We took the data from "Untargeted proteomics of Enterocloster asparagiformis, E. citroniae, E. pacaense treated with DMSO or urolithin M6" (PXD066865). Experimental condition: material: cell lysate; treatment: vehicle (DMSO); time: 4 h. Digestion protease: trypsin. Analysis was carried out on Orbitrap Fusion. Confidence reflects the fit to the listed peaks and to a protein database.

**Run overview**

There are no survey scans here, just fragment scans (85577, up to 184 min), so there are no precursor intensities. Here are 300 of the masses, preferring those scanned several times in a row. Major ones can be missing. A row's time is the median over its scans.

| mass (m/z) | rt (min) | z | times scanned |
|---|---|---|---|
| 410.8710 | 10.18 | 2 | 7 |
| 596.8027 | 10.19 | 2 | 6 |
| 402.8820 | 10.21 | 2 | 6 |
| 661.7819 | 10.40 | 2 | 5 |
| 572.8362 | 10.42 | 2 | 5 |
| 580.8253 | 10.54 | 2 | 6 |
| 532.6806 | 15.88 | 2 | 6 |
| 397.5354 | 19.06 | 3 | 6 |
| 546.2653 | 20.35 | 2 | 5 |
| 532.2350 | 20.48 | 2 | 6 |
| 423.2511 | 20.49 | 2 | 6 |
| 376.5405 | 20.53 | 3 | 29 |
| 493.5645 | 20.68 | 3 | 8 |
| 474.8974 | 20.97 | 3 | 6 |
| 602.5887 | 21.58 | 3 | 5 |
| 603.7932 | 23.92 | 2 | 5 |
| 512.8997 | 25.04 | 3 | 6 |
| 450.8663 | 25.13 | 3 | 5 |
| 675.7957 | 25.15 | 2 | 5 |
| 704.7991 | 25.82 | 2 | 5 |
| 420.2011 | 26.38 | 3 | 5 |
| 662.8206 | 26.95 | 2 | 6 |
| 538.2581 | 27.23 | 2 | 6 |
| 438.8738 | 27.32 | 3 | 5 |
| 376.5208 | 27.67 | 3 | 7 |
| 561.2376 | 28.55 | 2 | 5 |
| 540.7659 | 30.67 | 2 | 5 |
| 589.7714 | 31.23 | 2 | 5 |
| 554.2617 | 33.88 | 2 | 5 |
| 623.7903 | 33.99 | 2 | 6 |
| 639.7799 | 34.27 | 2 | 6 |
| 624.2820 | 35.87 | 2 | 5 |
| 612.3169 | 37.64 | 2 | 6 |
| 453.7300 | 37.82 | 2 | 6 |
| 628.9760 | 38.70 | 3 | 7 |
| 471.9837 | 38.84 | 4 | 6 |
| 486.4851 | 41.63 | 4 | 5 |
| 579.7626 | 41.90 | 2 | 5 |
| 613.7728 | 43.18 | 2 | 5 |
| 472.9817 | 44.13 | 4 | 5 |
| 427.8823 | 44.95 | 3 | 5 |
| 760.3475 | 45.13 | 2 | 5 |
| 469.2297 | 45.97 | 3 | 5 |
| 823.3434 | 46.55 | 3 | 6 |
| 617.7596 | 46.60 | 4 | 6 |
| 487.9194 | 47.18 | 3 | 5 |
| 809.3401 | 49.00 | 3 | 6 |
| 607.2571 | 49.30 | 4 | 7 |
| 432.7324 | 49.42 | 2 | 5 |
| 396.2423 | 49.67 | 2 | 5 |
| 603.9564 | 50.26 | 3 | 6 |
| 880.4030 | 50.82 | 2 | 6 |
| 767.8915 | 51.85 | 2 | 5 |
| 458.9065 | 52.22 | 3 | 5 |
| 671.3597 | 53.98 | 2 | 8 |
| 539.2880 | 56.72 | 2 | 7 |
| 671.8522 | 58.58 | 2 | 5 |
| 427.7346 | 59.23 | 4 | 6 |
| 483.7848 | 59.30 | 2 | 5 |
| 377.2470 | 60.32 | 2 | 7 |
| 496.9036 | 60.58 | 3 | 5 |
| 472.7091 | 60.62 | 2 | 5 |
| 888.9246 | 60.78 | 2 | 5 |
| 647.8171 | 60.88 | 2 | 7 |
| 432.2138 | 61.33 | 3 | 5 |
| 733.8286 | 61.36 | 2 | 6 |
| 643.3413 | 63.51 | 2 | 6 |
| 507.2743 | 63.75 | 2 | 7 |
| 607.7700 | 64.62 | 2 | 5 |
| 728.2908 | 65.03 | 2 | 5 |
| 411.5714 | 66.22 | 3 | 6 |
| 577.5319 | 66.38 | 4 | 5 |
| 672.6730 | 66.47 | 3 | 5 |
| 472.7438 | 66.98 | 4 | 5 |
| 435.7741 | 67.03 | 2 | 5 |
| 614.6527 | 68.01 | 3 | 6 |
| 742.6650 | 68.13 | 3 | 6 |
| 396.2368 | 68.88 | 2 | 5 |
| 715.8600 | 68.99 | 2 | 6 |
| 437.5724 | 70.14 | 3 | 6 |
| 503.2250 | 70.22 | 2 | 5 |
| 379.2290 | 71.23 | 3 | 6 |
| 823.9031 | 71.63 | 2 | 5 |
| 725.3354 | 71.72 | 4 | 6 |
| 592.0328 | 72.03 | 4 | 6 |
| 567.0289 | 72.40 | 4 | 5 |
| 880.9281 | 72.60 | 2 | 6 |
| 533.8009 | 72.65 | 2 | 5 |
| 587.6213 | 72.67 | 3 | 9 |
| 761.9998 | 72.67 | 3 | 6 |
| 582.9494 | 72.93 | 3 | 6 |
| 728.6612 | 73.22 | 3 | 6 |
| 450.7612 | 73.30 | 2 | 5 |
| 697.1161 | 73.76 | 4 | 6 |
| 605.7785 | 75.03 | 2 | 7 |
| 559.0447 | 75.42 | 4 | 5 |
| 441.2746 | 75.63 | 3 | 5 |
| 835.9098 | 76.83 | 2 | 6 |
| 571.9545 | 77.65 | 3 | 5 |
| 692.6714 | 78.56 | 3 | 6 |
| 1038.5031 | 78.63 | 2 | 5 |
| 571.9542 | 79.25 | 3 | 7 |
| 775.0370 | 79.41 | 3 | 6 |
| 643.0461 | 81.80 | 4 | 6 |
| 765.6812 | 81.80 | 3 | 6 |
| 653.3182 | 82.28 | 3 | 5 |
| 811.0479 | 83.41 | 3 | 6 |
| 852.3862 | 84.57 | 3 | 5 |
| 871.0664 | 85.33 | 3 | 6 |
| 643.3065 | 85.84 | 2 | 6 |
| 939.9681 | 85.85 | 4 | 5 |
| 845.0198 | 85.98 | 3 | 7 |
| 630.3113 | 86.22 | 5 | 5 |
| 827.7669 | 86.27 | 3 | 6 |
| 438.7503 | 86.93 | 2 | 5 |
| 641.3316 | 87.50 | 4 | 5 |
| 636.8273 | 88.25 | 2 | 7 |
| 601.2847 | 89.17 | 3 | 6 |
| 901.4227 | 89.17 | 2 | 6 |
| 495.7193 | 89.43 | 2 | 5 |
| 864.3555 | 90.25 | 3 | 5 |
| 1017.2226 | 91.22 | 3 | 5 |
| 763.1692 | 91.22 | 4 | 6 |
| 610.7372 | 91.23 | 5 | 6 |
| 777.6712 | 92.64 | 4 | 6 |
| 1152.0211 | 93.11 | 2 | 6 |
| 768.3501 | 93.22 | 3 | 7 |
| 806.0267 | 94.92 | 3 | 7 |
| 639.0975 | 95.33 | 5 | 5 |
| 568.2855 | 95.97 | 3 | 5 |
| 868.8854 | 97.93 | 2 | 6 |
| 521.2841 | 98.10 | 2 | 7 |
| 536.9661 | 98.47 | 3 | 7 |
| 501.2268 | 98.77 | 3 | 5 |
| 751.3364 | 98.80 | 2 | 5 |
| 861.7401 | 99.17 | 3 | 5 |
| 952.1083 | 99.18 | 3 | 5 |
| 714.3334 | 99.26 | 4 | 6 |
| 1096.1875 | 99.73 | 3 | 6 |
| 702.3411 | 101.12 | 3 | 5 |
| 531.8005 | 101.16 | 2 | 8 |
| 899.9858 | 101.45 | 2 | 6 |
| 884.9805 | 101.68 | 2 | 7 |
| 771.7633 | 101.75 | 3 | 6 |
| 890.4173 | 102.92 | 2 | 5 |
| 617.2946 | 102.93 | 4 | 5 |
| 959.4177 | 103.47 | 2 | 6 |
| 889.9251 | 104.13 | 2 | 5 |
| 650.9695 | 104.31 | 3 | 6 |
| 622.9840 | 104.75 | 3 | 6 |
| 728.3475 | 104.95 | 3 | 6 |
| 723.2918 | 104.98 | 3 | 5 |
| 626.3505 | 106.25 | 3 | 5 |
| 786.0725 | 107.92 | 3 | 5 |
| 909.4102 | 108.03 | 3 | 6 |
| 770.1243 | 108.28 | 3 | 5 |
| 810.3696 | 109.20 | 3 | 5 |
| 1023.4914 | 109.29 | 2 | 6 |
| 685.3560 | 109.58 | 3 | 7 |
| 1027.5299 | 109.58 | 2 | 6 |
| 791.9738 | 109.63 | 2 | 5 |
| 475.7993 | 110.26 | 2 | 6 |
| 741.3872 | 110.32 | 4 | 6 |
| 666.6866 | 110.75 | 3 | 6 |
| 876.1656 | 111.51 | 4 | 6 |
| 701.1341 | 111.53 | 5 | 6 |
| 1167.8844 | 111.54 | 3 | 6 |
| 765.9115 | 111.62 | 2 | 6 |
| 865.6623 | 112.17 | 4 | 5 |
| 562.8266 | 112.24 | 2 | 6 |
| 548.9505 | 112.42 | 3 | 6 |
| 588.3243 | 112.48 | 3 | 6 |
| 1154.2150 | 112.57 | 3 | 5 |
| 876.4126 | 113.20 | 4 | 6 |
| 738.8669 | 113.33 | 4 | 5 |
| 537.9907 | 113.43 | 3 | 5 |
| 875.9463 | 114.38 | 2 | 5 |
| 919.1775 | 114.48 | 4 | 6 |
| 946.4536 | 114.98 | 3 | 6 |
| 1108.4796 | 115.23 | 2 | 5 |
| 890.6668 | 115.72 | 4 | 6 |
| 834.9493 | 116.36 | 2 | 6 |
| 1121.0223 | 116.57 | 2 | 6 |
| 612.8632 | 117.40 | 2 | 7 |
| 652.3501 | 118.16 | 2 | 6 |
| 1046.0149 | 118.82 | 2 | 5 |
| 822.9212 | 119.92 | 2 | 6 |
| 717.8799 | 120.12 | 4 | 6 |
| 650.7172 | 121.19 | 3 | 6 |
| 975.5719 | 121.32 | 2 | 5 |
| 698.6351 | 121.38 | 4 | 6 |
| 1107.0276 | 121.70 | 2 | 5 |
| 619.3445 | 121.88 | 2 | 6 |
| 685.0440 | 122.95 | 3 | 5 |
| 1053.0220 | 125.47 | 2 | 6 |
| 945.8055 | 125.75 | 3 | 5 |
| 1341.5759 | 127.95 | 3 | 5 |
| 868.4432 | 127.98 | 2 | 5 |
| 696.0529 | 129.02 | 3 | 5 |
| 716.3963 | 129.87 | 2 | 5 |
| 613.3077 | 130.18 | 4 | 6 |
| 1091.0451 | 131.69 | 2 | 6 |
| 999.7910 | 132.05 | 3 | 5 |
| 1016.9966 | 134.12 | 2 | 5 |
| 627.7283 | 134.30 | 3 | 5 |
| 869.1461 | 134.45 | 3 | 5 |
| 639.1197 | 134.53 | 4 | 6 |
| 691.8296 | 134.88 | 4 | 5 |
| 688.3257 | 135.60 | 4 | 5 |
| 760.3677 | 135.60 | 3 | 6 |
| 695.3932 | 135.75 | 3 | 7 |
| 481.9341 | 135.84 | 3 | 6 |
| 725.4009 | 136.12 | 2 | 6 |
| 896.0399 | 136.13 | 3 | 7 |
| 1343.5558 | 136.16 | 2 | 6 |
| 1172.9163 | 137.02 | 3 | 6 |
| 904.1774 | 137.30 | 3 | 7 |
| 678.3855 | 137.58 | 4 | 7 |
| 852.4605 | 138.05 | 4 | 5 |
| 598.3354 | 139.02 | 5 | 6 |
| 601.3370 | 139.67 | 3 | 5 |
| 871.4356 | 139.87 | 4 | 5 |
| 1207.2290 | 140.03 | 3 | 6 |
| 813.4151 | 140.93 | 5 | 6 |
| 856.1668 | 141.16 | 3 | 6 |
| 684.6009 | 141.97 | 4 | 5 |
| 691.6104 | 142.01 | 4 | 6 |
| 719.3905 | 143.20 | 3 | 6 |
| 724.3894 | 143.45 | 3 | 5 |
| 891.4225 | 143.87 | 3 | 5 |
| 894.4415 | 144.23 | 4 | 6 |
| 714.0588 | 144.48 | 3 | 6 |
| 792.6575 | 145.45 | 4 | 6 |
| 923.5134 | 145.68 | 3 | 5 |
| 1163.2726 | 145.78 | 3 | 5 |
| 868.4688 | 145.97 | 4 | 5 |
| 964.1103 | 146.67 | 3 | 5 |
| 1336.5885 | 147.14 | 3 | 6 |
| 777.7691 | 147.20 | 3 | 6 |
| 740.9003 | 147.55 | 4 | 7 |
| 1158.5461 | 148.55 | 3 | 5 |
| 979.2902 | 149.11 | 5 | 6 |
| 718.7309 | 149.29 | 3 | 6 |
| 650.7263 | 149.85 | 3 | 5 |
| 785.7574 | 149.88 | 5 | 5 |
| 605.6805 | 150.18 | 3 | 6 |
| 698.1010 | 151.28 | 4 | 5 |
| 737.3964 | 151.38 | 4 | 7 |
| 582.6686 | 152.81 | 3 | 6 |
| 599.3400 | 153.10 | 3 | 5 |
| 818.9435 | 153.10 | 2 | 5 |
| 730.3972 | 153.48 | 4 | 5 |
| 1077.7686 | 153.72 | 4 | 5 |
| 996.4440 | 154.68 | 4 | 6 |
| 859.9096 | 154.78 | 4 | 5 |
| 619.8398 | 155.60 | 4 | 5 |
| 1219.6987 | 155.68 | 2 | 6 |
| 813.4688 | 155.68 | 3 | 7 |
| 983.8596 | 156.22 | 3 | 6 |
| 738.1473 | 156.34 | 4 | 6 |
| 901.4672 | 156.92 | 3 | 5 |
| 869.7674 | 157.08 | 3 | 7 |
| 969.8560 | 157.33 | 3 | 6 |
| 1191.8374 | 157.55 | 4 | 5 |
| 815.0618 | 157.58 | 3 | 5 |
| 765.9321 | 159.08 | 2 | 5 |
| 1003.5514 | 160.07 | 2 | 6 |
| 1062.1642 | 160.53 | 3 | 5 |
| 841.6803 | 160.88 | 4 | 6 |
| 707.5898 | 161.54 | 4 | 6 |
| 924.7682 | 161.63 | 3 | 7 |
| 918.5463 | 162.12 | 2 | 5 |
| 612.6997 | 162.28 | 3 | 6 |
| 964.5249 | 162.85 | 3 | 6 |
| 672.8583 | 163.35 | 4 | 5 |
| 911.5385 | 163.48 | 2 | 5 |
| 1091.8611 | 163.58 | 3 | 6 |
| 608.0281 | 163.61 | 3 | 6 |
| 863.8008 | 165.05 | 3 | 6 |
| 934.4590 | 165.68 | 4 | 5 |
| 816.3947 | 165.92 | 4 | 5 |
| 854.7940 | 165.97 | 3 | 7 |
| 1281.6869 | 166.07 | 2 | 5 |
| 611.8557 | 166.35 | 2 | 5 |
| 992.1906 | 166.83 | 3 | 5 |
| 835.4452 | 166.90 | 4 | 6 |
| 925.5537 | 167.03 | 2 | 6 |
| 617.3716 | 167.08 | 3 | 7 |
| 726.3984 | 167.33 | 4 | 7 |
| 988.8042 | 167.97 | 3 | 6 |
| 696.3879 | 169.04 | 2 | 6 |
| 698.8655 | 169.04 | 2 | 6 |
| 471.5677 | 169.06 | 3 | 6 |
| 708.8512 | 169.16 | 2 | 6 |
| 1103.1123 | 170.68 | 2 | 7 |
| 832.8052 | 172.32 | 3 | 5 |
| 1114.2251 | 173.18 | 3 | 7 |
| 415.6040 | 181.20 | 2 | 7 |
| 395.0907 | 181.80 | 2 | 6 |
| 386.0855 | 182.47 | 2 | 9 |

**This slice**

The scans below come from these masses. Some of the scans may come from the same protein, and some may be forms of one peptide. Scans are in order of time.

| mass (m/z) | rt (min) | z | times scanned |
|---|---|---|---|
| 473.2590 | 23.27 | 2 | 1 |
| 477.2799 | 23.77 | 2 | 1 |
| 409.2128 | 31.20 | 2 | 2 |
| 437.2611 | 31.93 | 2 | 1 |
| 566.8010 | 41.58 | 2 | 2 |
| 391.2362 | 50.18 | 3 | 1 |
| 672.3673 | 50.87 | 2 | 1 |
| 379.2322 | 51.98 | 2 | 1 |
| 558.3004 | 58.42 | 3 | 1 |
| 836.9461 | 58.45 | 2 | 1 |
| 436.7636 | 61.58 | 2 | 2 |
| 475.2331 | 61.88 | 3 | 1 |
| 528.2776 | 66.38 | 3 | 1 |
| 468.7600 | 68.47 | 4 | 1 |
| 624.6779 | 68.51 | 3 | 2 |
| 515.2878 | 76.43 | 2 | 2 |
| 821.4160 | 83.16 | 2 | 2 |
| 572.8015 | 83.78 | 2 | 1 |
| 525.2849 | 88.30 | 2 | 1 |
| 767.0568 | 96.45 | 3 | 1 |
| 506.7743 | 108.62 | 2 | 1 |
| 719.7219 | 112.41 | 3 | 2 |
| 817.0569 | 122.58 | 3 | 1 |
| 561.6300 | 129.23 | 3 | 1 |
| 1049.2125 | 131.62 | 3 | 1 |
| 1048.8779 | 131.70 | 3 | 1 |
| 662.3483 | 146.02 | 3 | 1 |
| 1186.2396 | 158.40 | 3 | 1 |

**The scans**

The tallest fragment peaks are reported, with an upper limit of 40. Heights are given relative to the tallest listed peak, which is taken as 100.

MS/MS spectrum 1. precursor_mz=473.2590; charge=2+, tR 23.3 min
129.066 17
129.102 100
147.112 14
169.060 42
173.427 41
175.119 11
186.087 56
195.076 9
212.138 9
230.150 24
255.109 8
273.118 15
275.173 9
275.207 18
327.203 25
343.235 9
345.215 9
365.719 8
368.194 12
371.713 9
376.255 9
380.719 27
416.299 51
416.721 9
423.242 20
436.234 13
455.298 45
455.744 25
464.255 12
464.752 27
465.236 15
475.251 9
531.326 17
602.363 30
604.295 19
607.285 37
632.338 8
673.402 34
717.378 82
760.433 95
Peak assignments: 129.102 is y1-H2O, 147.112 is y1, 169.060 is b2-NH3, 186.087 is b2, 255.109 is b3-H2O, 273.118 is b3, 371.713 is y7-H2O(2+), 380.719 is y7(2+), 416.299 is y3, 436.234 is y8-NH3(2+), 464.255 is precursor-H2O(2+), 531.326 is y4, 602.363 is y5, 673.402 is y6, 760.433 is y7
Best candidate: GQSAADLRK
Probability: 99%
Could also be: nothing close
Probably mixed in: TKLEAEGAK [z=2] - 230.150 is b2, 275.173 is y3, 343.235 is b3, 475.251 is y5, 604.295 is y6, 717.378 is y7

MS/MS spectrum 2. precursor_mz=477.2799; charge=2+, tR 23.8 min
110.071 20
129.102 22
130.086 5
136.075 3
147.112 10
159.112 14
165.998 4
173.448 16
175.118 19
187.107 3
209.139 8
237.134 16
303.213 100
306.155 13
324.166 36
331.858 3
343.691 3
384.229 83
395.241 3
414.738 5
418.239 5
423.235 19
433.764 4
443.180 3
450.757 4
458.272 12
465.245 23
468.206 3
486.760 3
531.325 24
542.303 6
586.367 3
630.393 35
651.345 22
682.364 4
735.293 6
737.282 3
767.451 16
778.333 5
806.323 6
Peak assignments: 110.071 is Imm-H, 159.112 is a2, 175.118 is y1, 187.107 is b2, 209.139 is internal VH-CO, 237.134 is internal VH, 303.213 is y2, 306.155 is b3-H2O, 324.166 is b3, 384.229 is y6(2+), 395.241 is a4, 418.239 is y3, 423.235 is b4, 433.764 is y7(2+), 465.245 is internal HVID, 531.325 is y4, 630.393 is y5, 651.345 is b6, 767.451 is y6
Best candidate: SVHVIDKR
Probability: 99%
Could also be: nothing close

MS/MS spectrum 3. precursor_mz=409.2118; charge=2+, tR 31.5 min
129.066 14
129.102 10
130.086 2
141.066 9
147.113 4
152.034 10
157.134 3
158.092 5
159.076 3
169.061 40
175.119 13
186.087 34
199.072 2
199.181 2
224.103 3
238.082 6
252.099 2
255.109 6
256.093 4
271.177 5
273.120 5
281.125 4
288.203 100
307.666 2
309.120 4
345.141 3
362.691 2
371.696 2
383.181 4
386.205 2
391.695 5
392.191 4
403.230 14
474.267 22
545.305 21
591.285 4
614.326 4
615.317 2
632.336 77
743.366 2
Compared with scan 1, the neutral mass is about 128.09 Da lighter. Shared peaks include that scan's b2 and b3. Shifted by that mass: that scan's y3 to 288.203 (y2 here), y4 to 403.230 (y3 here), y5 to 474.267 (y4 here), y6 to 545.305 (y5 here), y7 to 632.336 (y6 here).
Peak assignments: 141.066 is internal SA-H2O, 158.092 is a2, 159.076 is internal SA, 169.061 is b2-NH3, 175.119 is y1, 186.087 is b2, 255.109 is b3-H2O, 256.093 is b3-NH3, 271.177 is y2-NH3, 273.120 is b3, 288.203 is y2, 307.666 is y6-H2O(2+), 345.141 is internal SAAD, 371.696 is y7-H2O(2+), 386.205 is y3-NH3, 403.230 is y3, 474.267 is y4, 545.305 is y5, 614.326 is y6-H2O, 632.336 is y6, 743.366 is y7-NH3
Best candidate: GQSAADLR
Probability: 99%
Could also be: nothing close

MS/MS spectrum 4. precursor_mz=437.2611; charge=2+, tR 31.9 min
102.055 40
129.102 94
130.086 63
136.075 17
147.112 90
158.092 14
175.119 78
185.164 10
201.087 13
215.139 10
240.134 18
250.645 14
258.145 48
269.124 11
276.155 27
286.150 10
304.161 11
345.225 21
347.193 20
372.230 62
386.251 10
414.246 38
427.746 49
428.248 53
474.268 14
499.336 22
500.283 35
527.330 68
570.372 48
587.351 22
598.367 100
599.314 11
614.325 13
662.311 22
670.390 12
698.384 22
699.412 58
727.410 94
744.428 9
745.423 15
Peak assignments: 102.055 is Imm-E, 129.102 is y1-H2O, 130.086 is y1-NH3, 147.112 is y1, 201.087 is internal AE, 258.145 is y2-H2O, 276.155 is y2, 347.193 is y3, 386.251 is a4, 414.246 is b4, 499.336 is a5, 527.330 is b5, 570.372 is a6, 598.367 is b6, 699.412 is a7, 727.410 is b7
Best candidate: RGSILAEK
Probability: 99%
Could also be: nothing close

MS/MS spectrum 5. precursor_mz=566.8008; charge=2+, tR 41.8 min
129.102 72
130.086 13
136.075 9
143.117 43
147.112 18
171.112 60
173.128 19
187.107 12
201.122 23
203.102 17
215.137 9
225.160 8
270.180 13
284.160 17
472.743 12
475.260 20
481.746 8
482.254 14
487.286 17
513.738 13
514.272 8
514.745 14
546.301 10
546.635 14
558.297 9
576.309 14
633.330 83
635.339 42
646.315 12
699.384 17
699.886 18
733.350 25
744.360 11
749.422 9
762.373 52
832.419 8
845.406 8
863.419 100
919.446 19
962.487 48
Peak assignments: 143.117 is a2, 171.112 is b2, 173.128 is internal VT-CO, 201.122 is internal VT, 270.180 is b3, 472.743 is y10-H2O(2+), 475.260 is y5, 481.746 is y10(2+), 576.309 is y6, 633.330 is y7, 744.360 is y8-H2O, 762.373 is y8, 845.406 is y9-H2O, 863.419 is y9, 962.487 is y10
Best candidate: AVVTEGTGSGVR
Probability: 99%
Could also be: nothing close

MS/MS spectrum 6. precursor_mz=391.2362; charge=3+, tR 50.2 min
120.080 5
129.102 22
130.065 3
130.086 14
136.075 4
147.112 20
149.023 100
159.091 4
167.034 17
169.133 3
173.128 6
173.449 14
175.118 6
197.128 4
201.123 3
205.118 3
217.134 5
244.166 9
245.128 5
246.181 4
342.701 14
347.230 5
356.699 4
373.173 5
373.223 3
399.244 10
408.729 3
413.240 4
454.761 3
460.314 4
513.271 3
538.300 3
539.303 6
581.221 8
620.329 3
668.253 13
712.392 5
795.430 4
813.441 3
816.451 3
Peak assignments: 129.102 is y1-H2O, 130.086 is y1-NH3, 147.112 is y1, 246.181 is y2, 342.701 is b6(2+), 399.244 is y7-H2O(2+), 454.761 is b8-H2O(2+), 795.430 is b7-H2O, 813.441 is b7
Best candidate: DKLVVEEIVK
Probability: 60%
Could also be: nothing close

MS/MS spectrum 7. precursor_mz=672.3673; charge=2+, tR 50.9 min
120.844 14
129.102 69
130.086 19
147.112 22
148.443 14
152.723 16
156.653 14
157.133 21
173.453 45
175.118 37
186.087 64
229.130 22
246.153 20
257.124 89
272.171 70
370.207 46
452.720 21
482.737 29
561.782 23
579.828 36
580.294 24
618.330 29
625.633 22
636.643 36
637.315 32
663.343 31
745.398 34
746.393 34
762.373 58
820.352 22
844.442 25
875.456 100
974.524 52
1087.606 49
Peak assignments: 175.118 is y1, 186.087 is b2, 229.130 is a3, 257.124 is b3, 370.207 is b4, 579.828 is y10(2+), 762.373 is y6, 875.456 is y7, 974.524 is y8, 1087.606 is y9
Best candidate: NAALVLSQDKER
Probability: 99%
Could also be: nothing close

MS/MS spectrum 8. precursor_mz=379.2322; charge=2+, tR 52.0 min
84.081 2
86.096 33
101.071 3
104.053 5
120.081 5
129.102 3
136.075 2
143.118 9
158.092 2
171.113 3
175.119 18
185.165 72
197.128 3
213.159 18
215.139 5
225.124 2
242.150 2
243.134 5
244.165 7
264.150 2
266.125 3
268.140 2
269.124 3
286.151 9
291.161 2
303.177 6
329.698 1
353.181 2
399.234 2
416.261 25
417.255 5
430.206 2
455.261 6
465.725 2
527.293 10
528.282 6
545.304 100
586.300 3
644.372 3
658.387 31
Peak assignments: 86.096 is Imm-L/I, 143.118 is internal IG-CO, 158.092 is y1-NH3, 171.113 is internal IG, 175.119 is y1, 185.165 is a2, 213.159 is b2, 215.139 is internal EI-CO, 225.124 is internal EI-H2O, 242.150 is internal IGA, 243.134 is internal EI, 264.150 is y5-H2O(2+), 286.151 is y3-NH3, 303.177 is y3, 399.234 is y4-NH3, 416.261 is y4, 527.293 is y5-H2O, 528.282 is y5-NH3, 545.304 is y5, 644.372 is y6
Best candidate: IVEIGAR
Probability: 95%
Could also be: nothing close

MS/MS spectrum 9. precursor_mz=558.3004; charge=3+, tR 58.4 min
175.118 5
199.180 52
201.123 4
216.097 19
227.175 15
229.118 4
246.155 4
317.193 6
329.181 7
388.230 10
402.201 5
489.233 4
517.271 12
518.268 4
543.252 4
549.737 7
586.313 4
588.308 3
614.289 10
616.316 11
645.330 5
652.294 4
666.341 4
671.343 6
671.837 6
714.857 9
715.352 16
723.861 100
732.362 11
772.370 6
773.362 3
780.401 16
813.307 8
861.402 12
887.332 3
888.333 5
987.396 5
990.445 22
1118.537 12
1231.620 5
Peak assignments: 175.118 is y1, 199.180 is a2, 201.123 is internal IS, 216.097 is internal SQ, 227.175 is b2, 246.155 is y2, 317.193 is y3, 329.181 is internal ISQ, 388.230 is y4, 517.271 is y5, 616.316 is y11(2+), 645.330 is y6, 671.343 is y12-H2O(2+), 671.837 is y12-NH3(2+), 714.857 is y13-H2O(2+), 715.352 is y13-NH3(2+), 723.861 is y13(2+), 732.362 is y7, 780.401 is y14(2+), 861.402 is y8, 990.445 is y9, 1118.537 is y10, 1231.620 is y11
Best candidate: IISQIKEESQEAAAR
Probability: 99%
Could also be: nothing close

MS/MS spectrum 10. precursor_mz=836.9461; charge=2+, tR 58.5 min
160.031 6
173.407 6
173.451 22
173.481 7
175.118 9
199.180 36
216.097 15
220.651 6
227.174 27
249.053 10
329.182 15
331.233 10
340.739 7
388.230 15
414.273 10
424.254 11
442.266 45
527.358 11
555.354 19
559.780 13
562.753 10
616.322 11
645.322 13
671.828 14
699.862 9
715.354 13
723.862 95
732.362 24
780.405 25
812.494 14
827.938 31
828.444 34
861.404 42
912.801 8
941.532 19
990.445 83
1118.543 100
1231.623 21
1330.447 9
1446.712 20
The same neutral mass as scan 9, in a different charge state and at about the same time. Shared peaks include scan 9's y7, y8, y9, y10, y11, y11(2+), y13(2+) and y14(2+).
Peak assignments: 175.118 is y1, 199.180 is a2, 216.097 is internal SQ, 227.174 is b2, 329.182 is internal ISQ, 388.230 is y4, 414.273 is a4, 424.254 is b4-H2O, 442.266 is b4, 527.358 is a5, 555.354 is b5, 559.780 is y10(2+), 616.322 is y11(2+), 645.322 is y6, 671.828 is y12-NH3(2+), 715.354 is y13-NH3(2+), 723.862 is y13(2+), 732.362 is y7, 780.405 is y14(2+), 812.494 is b7, 827.938 is precursor-H2O(2+), 828.444 is precursor-NH3(2+), 861.404 is y8, 941.532 is b8, 990.445 is y9, 1118.543 is y10, 1231.623 is y11, 1446.712 is y13
Best candidate: IISQIKEESQEAAAR
Probability: 99%
Could also be: nothing close

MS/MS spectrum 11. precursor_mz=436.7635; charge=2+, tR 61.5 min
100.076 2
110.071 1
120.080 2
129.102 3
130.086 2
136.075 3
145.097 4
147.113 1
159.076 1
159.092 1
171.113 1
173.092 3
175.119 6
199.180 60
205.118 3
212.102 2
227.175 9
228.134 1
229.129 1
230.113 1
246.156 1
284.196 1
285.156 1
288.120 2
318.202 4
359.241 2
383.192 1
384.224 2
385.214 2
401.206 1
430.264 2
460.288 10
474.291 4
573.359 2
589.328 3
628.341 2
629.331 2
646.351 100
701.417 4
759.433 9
Peak assignments: 171.113 is internal IG, 175.119 is y1, 199.180 is a2, 227.175 is b2, 229.129 is y2-NH3, 246.156 is y2, 284.196 is b3, 288.120 is internal GET, 359.241 is y3, 460.288 is y4, 589.328 is y5, 628.341 is y6-H2O, 646.351 is y6, 759.433 is y7
Best candidate: LIGETIAR
Probability: 99%
Could also be: nothing close

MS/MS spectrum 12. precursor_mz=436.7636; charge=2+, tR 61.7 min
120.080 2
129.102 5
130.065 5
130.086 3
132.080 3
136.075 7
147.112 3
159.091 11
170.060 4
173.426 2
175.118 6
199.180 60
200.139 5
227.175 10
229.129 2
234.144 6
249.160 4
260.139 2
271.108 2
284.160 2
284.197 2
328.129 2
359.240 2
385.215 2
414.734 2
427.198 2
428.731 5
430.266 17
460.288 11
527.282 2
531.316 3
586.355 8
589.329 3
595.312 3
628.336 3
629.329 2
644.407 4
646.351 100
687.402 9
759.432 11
Same precursor as scan 11 and at about the same time. Shared peaks include that scan's b2, b3, y1, y3, y4, y5, y6 and y7.
Peak assignments: 175.118 is y1, 199.180 is a2, 227.175 is b2, 229.129 is y2-NH3, 284.197 is b3, 359.240 is y3, 460.288 is y4, 589.329 is y5, 628.336 is y6-H2O, 629.329 is y6-NH3, 646.351 is y6, 759.432 is y7
Best candidate: LIGETIAR
Probability: 99%
Could also be: nothing close

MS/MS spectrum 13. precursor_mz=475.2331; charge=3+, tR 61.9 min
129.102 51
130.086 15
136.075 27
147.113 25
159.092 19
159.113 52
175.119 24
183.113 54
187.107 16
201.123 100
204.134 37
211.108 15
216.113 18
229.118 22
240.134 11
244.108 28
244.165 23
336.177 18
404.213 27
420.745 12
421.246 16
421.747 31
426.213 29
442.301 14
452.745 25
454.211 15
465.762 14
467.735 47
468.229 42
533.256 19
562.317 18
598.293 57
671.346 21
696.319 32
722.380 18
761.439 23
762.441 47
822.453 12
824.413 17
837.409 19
Peak assignments: 129.102 is y1-H2O, 130.086 is y1-NH3, 136.075 is Imm-Y, 147.113 is y1, 159.092 is Imm-W, 187.107 is y2-NH3, 201.123 is a2, 204.134 is y2, 211.108 is b2-H2O, 216.113 is internal GW-CO, 229.118 is b2, 244.108 is internal GW, 404.213 is y4, 454.211 is b4-H2O, 467.735 is y8-H2O(2+), 468.229 is y8-NH3(2+), 533.256 is y5, 598.293 is y10(2+), 696.319 is y6, 824.413 is y7
Best candidate: EVGWQKYEAEGK
Probability: 99%
Could also be: nothing close

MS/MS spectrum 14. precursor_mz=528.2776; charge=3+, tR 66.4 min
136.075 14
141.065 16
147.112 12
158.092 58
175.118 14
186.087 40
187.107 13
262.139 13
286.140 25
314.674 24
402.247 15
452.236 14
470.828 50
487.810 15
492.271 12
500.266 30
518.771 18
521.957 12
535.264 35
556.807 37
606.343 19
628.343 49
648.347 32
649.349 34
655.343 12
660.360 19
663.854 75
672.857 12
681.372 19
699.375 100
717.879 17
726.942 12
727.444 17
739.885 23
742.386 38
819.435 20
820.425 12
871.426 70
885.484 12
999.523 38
Peak assignments: 158.092 is a2, 175.118 is y1, 186.087 is b2, 286.140 is internal ADV, 314.674 is y5(2+), 402.247 is y3, 500.266 is y8(2+), 556.807 is y9(2+), 606.343 is y10(2+), 628.343 is y5, 655.343 is y11-NH3(2+), 663.854 is y11(2+), 699.375 is y12(2+), 742.386 is y6, 871.426 is y7, 999.523 is y8
Best candidate: NAADVIKENPELNR
Probability: 99%
Could also be: nothing close

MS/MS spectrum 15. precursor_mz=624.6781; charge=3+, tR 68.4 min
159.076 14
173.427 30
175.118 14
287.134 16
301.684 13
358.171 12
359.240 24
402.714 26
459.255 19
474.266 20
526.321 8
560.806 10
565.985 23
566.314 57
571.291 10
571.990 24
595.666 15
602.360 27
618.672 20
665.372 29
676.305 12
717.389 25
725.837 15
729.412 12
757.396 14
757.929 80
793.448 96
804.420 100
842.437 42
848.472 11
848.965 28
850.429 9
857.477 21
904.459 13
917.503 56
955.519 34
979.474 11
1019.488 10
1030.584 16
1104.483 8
Peak assignments: 159.076 is b2, 175.118 is y1, 287.134 is b3, 301.684 is y5(2+), 358.171 is b4, 359.240 is y3, 402.714 is y7(2+), 459.255 is y8(2+), 474.266 is y4, 571.990 is y16(3+), 595.666 is y17(3+), 602.360 is y5, 618.672 is precursor-H2O(3+), 665.372 is y12(2+), 717.389 is y6, 729.412 is y13(2+), 757.396 is b15(2+), 757.929 is y14(2+), 793.448 is y15(2+), 804.420 is y7, 842.437 is b9, 848.472 is y16-H2O(2+), 848.965 is y16-NH3(2+), 857.477 is y16(2+), 917.503 is y8, 955.519 is b10, 1030.584 is y9
Best candidate: SAQAGKGELLLSDKDLAR
Probability: 99%
Could also be: nothing close

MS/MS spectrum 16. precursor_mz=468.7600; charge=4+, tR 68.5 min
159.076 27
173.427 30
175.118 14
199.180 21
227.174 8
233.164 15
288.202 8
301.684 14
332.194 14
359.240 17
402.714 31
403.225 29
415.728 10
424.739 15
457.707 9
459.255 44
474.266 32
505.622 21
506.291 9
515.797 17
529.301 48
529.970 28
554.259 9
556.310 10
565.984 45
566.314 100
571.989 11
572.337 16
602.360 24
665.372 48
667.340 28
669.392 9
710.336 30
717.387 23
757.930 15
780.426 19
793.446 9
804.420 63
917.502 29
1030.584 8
Same neutral mass as scan 15, at another charge and at about the same time. Recurring here: scan 15's y7(2+), y8, y8(2+), y9, y12(2+), y14(2+), y15(2+) and y16(3+).
Peak assignments: 159.076 is b2, 175.118 is y1, 199.180 is internal LL-CO, 227.174 is internal LL, 301.684 is y5(2+), 359.240 is y3, 402.714 is y7(2+), 459.255 is y8(2+), 474.266 is y4, 505.622 is y14(3+), 515.797 is y9(2+), 529.301 is y15(3+), 571.989 is y16(3+), 572.337 is y10(2+), 602.360 is y5, 665.372 is y12(2+), 717.387 is y6, 757.930 is y14(2+), 793.446 is y15(2+), 804.420 is y7, 917.502 is y8, 1030.584 is y9
Best candidate: SAQAGKGELLLSDKDLAR
Probability: 99%
Could also be: nothing close

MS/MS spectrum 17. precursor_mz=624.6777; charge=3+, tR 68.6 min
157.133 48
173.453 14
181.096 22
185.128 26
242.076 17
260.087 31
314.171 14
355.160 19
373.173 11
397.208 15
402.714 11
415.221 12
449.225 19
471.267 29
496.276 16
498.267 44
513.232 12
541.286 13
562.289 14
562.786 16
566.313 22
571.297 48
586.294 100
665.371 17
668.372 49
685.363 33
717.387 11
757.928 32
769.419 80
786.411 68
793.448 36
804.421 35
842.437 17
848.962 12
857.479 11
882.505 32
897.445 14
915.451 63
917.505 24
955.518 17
Same neutral mass as scan 16, at another charge and at about the same time. The peaks in common include scan 16's y6, y7, y7(2+), y8, y12(2+), y14(2+) and y15(2+).
Peak assignments: 402.714 is y7(2+), 665.371 is y12(2+), 717.387 is y6, 757.928 is y14(2+), 786.411 is y7-H2O, 793.448 is y15(2+), 804.421 is y7, 842.437 is b9, 848.962 is y16-NH3(2+), 857.479 is y16(2+), 917.505 is y8, 955.518 is b10
Best candidate: SAQAGKGELLLSDKDLAR
Probability: 90%
Could also be: nothing close

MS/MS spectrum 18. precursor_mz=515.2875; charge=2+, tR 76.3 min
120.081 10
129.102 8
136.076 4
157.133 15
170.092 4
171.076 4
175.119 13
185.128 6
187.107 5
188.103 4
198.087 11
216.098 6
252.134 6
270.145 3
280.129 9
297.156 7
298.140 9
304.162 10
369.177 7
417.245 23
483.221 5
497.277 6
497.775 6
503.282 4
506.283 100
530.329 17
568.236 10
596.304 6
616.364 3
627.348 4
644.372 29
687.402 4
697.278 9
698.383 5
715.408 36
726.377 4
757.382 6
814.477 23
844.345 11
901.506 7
Peak assignments: 175.119 is y1, 187.107 is internal SV, 188.103 is a2, 198.087 is b2-H2O, 216.098 is b2, 297.156 is b3-H2O, 298.140 is b3-NH3, 304.162 is y2, 369.177 is b4-NH3, 417.245 is y3, 483.221 is b5-NH3, 506.283 is precursor-H2O(2+), 530.329 is y4, 596.304 is b6-NH3, 627.348 is y5-NH3, 644.372 is y5, 698.383 is y6-NH3, 715.408 is y6, 814.477 is y7, 901.506 is y8
Best candidate: QSVANILER
Probability: 99%
Could also be: nothing close
Probably mixed in: KGNVTAADVAIADAVK [z=3] - 503.282 is y5, 616.364 is y6, 687.402 is y7, 757.382 is b8

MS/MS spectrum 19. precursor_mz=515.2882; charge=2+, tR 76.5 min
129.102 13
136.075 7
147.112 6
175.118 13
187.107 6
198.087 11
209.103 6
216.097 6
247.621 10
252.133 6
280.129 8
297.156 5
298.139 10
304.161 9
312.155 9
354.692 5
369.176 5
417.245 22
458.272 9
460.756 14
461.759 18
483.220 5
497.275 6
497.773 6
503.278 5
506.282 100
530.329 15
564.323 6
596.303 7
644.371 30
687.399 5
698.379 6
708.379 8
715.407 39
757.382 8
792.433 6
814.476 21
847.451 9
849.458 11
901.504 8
Same precursor as scan 18 and at about the same time. Recurring here: scan 18's y1, y2, y3, y4, y5, y6, y7 and y8.
Peak assignments: 175.118 is y1, 187.107 is internal SV, 198.087 is b2-H2O, 216.097 is b2, 297.156 is b3-H2O, 298.139 is b3-NH3, 304.161 is y2, 369.176 is b4-NH3, 417.245 is y3, 483.220 is b5-NH3, 506.282 is precursor-H2O(2+), 530.329 is y4, 596.303 is b6-NH3, 644.371 is y5, 698.379 is y6-NH3, 715.407 is y6, 814.476 is y7, 901.504 is y8
Best candidate: QSVANILER
Probability: 99%
Could also be: nothing close

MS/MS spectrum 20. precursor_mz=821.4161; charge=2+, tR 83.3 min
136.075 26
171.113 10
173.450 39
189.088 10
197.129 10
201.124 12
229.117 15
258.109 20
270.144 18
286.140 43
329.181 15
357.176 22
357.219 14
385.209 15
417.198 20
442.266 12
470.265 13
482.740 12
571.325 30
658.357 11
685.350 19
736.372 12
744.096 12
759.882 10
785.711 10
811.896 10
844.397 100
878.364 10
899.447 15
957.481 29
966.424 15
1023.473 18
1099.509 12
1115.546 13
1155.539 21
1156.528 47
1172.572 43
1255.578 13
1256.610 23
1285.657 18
Peak assignments: -
Best candidate: unknown

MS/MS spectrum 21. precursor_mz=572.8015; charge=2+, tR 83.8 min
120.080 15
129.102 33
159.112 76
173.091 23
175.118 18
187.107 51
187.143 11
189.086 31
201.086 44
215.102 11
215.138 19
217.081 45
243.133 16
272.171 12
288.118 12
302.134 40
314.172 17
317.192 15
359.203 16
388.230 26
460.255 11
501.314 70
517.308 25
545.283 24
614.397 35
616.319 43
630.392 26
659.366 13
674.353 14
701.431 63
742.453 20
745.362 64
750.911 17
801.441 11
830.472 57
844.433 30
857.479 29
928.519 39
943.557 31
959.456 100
Peak assignments: 175.118 is y1, 189.086 is a2, 217.081 is b2, 288.118 is b3, 317.192 is y3, 388.230 is y4, 501.314 is y5, 614.397 is y6, 742.453 is y7, 857.479 is y8, 928.519 is y9
Best candidate: SEADQILAAAR
Probability: 99%
Could also be: nothing close
Probably mixed in: SVDVEAWSPR [z=2] - 187.107 is b2, 272.171 is y2, 302.134 is b3, 359.203 is y3, 545.283 is y4, 616.319 is y5, 745.362 is y6, 844.433 is y7, 959.456 is y8

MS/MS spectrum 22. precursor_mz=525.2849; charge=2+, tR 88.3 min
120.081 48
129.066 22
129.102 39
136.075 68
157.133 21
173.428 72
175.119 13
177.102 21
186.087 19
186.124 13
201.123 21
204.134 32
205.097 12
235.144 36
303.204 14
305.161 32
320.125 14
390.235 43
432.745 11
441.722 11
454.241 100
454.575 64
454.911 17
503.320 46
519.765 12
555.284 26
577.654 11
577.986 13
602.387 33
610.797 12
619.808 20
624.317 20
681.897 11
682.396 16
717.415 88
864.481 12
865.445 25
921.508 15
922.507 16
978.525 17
Peak assignments: 120.081 is Imm-F, 129.066 is b2, 129.102 is y1-H2O, 186.087 is b3, 186.124 is y2-H2O, 204.134 is y2, 303.204 is y3, 320.125 is internal GFD, 390.235 is y4, 432.745 is y8(2+), 503.320 is y5, 602.387 is y6, 717.415 is y7, 864.481 is y8, 921.508 is y9, 922.507 is y9+i, 978.525 is y10
Best candidate: AGGFDVISVGK
Probability: 99%
Could also be: nothing close

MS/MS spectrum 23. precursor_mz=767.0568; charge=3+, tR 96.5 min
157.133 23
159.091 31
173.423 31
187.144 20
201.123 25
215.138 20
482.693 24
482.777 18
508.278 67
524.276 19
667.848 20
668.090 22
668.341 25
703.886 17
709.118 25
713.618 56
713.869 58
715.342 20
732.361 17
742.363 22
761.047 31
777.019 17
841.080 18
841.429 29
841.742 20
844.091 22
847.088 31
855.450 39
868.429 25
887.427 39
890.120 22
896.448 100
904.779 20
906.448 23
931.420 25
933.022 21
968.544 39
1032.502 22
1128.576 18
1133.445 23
Peak assignments: 508.278 is y4, 742.363 is b6, 761.047 is precursor-H2O(3+), 855.450 is b7, 887.427 is b16-H2O(2+), 896.448 is b16(2+), 931.420 is y8, 968.544 is b8
Best candidate: LREDDLLLITADHGNDPTYK
Probability: 90%
Could also be: nothing close

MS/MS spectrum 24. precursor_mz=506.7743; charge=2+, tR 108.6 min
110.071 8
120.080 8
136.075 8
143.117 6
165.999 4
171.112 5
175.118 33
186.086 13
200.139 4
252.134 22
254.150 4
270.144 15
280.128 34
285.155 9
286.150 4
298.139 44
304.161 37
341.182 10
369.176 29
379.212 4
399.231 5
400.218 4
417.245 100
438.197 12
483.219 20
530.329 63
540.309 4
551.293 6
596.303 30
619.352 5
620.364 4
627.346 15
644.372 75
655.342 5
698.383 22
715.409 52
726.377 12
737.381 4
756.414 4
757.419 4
Relative to scan 18, the neutral mass is about 17.03 Da lighter. The peaks in common include that scan's y1, y2, y3, y4, y5 and y6.
Peak assignments: 143.117 is internal VA-CO, 171.112 is internal VA, 175.118 is y1, 186.086 is internal AN, 270.144 is a3, 280.128 is b3-H2O, 285.155 is internal VAN, 286.150 is y2-H2O, 298.139 is b3, 304.161 is y2, 341.182 is a4, 369.176 is b4, 399.231 is y3-H2O, 400.218 is y3-NH3, 417.245 is y3, 483.219 is b5, 530.329 is y4, 596.303 is b6, 627.346 is y5-NH3, 644.372 is y5, 698.383 is y6-NH3, 715.409 is y6
Best candidate: [Gln->pyro-Glu]-QSVANILER
Probability: 99%
Could also be: nothing close

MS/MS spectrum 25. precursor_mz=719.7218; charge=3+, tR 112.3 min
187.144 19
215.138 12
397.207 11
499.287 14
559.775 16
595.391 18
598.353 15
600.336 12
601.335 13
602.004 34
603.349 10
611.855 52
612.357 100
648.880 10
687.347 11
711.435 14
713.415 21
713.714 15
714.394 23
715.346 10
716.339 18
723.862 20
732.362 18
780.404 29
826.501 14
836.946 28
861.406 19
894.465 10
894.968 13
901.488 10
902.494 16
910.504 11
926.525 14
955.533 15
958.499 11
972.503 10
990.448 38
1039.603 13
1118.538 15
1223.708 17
Against scan 9, the neutral mass is about 484.26 Da heavier. Shared peaks include that scan's y7, y8, y9, y10, y13(2+) and y14(2+). Moved by the same mass: scan 9's b2 to 711.435 (b7 here).
Peak assignments: 559.775 is y10(2+), 598.353 is b6, 648.880 is b12(2+), 711.435 is b7, 713.714 is precursor-H2O(3+), 723.862 is y13(2+), 732.362 is y7, 780.404 is y14(2+), 836.946 is y15(2+), 861.406 is y8, 926.525 is b9, 958.499 is y17(2+), 990.448 is y9, 1039.603 is b10, 1118.538 is y10
Best candidate: AGLDKIISQIKEESQEAAAR
Probability: 90%
Could also be: nothing close
Probably mixed in: TLPGIEILTPGTPK [z=2] - 215.138 is b2, 499.287 is y5, 600.336 is y6, 713.415 is y7, 826.501 is y8

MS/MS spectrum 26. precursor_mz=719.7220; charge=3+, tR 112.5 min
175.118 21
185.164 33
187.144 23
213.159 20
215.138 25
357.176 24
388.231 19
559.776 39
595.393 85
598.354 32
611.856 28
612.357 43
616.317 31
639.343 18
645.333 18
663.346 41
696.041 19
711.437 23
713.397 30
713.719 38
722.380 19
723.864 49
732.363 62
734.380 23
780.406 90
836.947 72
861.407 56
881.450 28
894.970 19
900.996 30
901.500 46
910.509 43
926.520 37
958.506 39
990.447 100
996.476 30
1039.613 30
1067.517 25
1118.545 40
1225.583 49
The same precursor as scan 25 and at about the same time. The peaks in common include that scan's y8, y9, y10, y10(2+), y13(2+), y14(2+), y15(2+) and y17(2+).
Peak assignments: 175.118 is y1, 357.176 is b4, 388.231 is y4, 559.776 is y10(2+), 598.354 is b6, 616.317 is y11(2+), 639.343 is y17(3+), 645.333 is y6, 696.041 is y19(3+), 711.437 is b7, 713.397 is b13(2+), 713.719 is precursor-H2O(3+), 723.864 is y13(2+), 732.363 is y7, 780.406 is y14(2+), 836.947 is y15(2+), 861.407 is y8, 900.996 is y16(2+), 901.500 is y16(2+)+i, 926.520 is b9, 958.506 is y17(2+), 990.447 is y9, 1039.613 is b10, 1118.545 is y10
Best candidate: AGLDKIISQIKEESQEAAAR
Probability: 99%
Could also be: nothing close

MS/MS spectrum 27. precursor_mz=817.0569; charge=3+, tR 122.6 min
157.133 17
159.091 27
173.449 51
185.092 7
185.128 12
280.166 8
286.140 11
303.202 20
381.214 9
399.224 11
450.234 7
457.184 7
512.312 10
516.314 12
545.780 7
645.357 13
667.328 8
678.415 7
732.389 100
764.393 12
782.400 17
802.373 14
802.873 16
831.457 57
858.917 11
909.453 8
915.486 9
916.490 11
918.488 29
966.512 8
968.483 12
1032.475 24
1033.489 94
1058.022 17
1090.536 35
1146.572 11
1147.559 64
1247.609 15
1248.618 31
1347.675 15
Peak assignments: -
Best candidate: not identified

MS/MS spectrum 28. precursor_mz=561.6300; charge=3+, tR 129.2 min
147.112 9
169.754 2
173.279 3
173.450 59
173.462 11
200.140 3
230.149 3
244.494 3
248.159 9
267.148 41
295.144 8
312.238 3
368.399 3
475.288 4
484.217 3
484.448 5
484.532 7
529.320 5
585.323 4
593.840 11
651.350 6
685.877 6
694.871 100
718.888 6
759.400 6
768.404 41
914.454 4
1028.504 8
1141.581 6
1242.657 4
Peak assignments: 147.112 is y1, 230.149 is y2-H2O, 248.159 is y2, 267.148 is a2, 295.144 is b2, 475.288 is y4, 529.320 is y9(2+), 585.323 is y10-NH3(2+), 593.840 is y10(2+), 651.350 is y11(2+), 694.871 is y12(2+), 759.400 is y13-H2O(2+), 768.404 is y13(2+)
Best candidate: FFSDEIRALENLTK
Probability: 99%
Could also be: nothing close

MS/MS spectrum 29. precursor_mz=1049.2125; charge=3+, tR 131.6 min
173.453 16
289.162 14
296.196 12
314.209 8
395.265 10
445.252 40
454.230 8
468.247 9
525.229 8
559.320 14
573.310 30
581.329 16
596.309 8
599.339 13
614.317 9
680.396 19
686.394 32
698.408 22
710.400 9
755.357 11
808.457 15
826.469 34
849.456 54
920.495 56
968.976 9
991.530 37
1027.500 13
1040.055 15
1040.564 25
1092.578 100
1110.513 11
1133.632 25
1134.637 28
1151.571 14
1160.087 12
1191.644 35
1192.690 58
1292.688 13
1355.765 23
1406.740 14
Peak assignments: 289.162 is y2, 296.196 is b3-H2O, 314.209 is b3, 395.265 is b4-H2O, 445.252 is y4, 454.230 is internal EVQP, 573.310 is y5, 581.329 is b6-H2O, 599.339 is b6, 680.396 is b7-H2O, 686.394 is y6, 698.408 is b7, 808.457 is b8-H2O, 826.469 is b8, 849.456 is y7, 920.495 is y8, 991.530 is y9, 1092.578 is y10, 1151.571 is y22-NH3(2+), 1160.087 is y22(2+), 1191.644 is y11, 1292.688 is y12, 1406.740 is y13
Best candidate: IVTVGEVQPLQDSVDSANTVTAAYLQGVNR with an M+1 precursor
Probability: 99%
Could also be: nothing close

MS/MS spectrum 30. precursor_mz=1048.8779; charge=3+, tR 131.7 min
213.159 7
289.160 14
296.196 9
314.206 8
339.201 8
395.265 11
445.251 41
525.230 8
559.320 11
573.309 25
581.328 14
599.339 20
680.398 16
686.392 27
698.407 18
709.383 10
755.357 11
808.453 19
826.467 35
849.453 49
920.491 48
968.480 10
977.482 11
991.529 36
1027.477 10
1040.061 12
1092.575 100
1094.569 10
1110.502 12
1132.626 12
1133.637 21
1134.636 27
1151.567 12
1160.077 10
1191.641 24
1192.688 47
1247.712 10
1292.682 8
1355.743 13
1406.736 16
Peak assignments: 213.159 is b2, 289.160 is y2, 296.196 is b3-H2O, 314.206 is b3, 339.201 is internal QPL, 395.265 is b4-H2O, 445.251 is y4, 573.309 is y5, 581.328 is b6-H2O, 599.339 is b6, 680.398 is b7-H2O, 686.392 is y6, 698.407 is b7, 808.453 is b8-H2O, 826.467 is b8, 849.453 is y7, 920.491 is y8, 991.529 is y9, 1092.575 is y10, 1151.567 is y22-NH3(2+), 1160.077 is y22(2+), 1191.641 is y11, 1292.682 is y12, 1406.736 is y13
Best candidate: IVTVGEVQPLQDSVDSANTVTAAYLQGVNR
Probability: 99%
Could also be: nothing close

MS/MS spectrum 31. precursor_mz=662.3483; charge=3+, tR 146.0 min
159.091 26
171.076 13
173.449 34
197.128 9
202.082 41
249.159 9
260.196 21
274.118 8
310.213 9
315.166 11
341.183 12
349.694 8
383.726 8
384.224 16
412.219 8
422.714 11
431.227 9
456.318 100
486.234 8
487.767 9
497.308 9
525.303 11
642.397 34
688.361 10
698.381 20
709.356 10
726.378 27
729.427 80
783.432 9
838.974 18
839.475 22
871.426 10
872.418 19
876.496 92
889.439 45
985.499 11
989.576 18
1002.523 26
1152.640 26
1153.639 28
Peak assignments: -
Best candidate: no reliable match

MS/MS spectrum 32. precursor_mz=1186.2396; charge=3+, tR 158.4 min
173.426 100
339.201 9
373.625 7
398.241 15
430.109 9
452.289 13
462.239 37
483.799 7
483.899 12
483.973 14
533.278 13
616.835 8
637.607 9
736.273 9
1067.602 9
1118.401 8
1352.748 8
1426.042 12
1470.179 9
Peak assignments: -
Best candidate: no reliable match

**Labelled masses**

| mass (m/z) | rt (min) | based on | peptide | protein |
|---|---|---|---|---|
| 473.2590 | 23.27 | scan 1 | GQSAADLRK | V/A-type H+-transporting ATPase subunit E (A0A3E2VC59) |
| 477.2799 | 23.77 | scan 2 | SVHVIDKR | Phenylacetate-coenzyme A ligase (C0D722) |
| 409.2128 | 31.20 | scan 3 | GQSAADLR | V/A-type H+-transporting ATPase subunit E (A0A3E2VC59) |
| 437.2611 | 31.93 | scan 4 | RGSILAEK | V/A-type H+-transporting ATPase subunit E (A0A3E2VC59) |
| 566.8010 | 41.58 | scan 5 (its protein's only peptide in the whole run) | AVVTEGTGSGVR | Penicillin-binding protein 2 (A0A3E2VBM6) (rests on one peptide) |
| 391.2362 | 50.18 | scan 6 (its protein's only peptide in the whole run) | DKLVVEEIVK (uncertain) | FCD domain protein (C0CSU7), if the peptide is right (rests on one peptide) |
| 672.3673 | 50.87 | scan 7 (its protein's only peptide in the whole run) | NAALVLSQDKER | uvrC (rests on one peptide) |
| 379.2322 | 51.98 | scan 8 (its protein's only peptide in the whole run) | IVEIGAR | ATP-grasp domain-containing protein (A0ABV1CZH7) (rests on one peptide) |
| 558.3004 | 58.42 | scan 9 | IISQIKEESQEAAAR | V/A-type H+-transporting ATPase subunit E (A0A3E2VC59) |
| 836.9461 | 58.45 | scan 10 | IISQIKEESQEAAAR | V/A-type H+-transporting ATPase subunit E (A0A3E2VC59) |
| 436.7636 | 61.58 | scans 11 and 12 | LIGETIAR | V/A-type H+-transporting ATPase subunit E (A0A3E2VC59) |
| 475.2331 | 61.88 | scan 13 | EVGWQKYEAEGK | ABC transporter substrate-binding protein (A0AA41FJW8) |
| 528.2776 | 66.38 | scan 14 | NAADVIKENPELNR | atpH |
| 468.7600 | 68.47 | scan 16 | SAQAGKGELLLSDKDLAR | V/A-type H+-transporting ATPase subunit E (A0A3E2VC59) |
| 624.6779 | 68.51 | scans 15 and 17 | SAQAGKGELLLSDKDLAR | V/A-type H+-transporting ATPase subunit E (A0A3E2VC59) |
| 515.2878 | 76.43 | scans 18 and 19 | QSVANILER | V/A-type H+-transporting ATPase subunit E (A0A3E2VC59) |
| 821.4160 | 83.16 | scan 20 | no label | - |
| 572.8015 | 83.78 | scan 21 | SEADQILAAAR | V/A-type H+-transporting ATPase subunit E (A0A3E2VC59) |
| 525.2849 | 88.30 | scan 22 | AGGFDVISVGK | deoB |
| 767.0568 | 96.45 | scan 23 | LREDDLLLITADHGNDPTYK | deoB |
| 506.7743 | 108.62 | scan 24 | [Gln->pyro-Glu]-QSVANILER | V/A-type H+-transporting ATPase subunit E (A0A3E2VC59) |
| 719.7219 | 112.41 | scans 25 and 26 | AGLDKIISQIKEESQEAAAR | V/A-type H+-transporting ATPase subunit E (A0A3E2VC59) |
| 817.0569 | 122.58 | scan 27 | no label | - |
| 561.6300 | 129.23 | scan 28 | FFSDEIRALENLTK | Phenylacetate-coenzyme A ligase (C0D722) |
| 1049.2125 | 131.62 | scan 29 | IVTVGEVQPLQDSVDSANTVTAAYLQGVNR with an M+1 precursor | ABC transporter substrate-binding protein (A0AA41FJW8) |
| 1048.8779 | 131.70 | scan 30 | IVTVGEVQPLQDSVDSANTVTAAYLQGVNR | ABC transporter substrate-binding protein (A0AA41FJW8) |
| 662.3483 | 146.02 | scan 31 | no label | - |
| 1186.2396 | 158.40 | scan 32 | no label | - |

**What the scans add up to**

- Scans 1, 3, 4, 9, 10, 11, 12, 15, 16, 17, 18, 19, 21, 24, 25 and 26: 9 peptides of V/A-type H+-transporting ATPase subunit E (ABID13_002463, A0A3E2VC59, Enterocloster citroniae). These scans cover residues 2-21, 28-38, 54-79, 82-89 and 113-130 of its 197 residues.
- Scans 2 and 28: 2 peptides of Phenylacetate-coenzyme A ligase (CLOSTASPAR_05069, C0D722, [Clostridium] asparagiforme). These scans cover residues 385-398 and 429-436 of its 439 residues.
- Scans 13, 29 and 30: 2 peptides of ABC transporter substrate-binding protein (ABID13_004907, A0AA41FJW8, Enterocloster citroniae). These scans cover residues 220-261 of its 408 residues.
- Scans 22 and 23: 2 peptides of Phosphopentomutase (deoB, C0D624, [Clostridium] asparagiforme). These scans cover residues 253-263 and 339-358 of its 417 residues.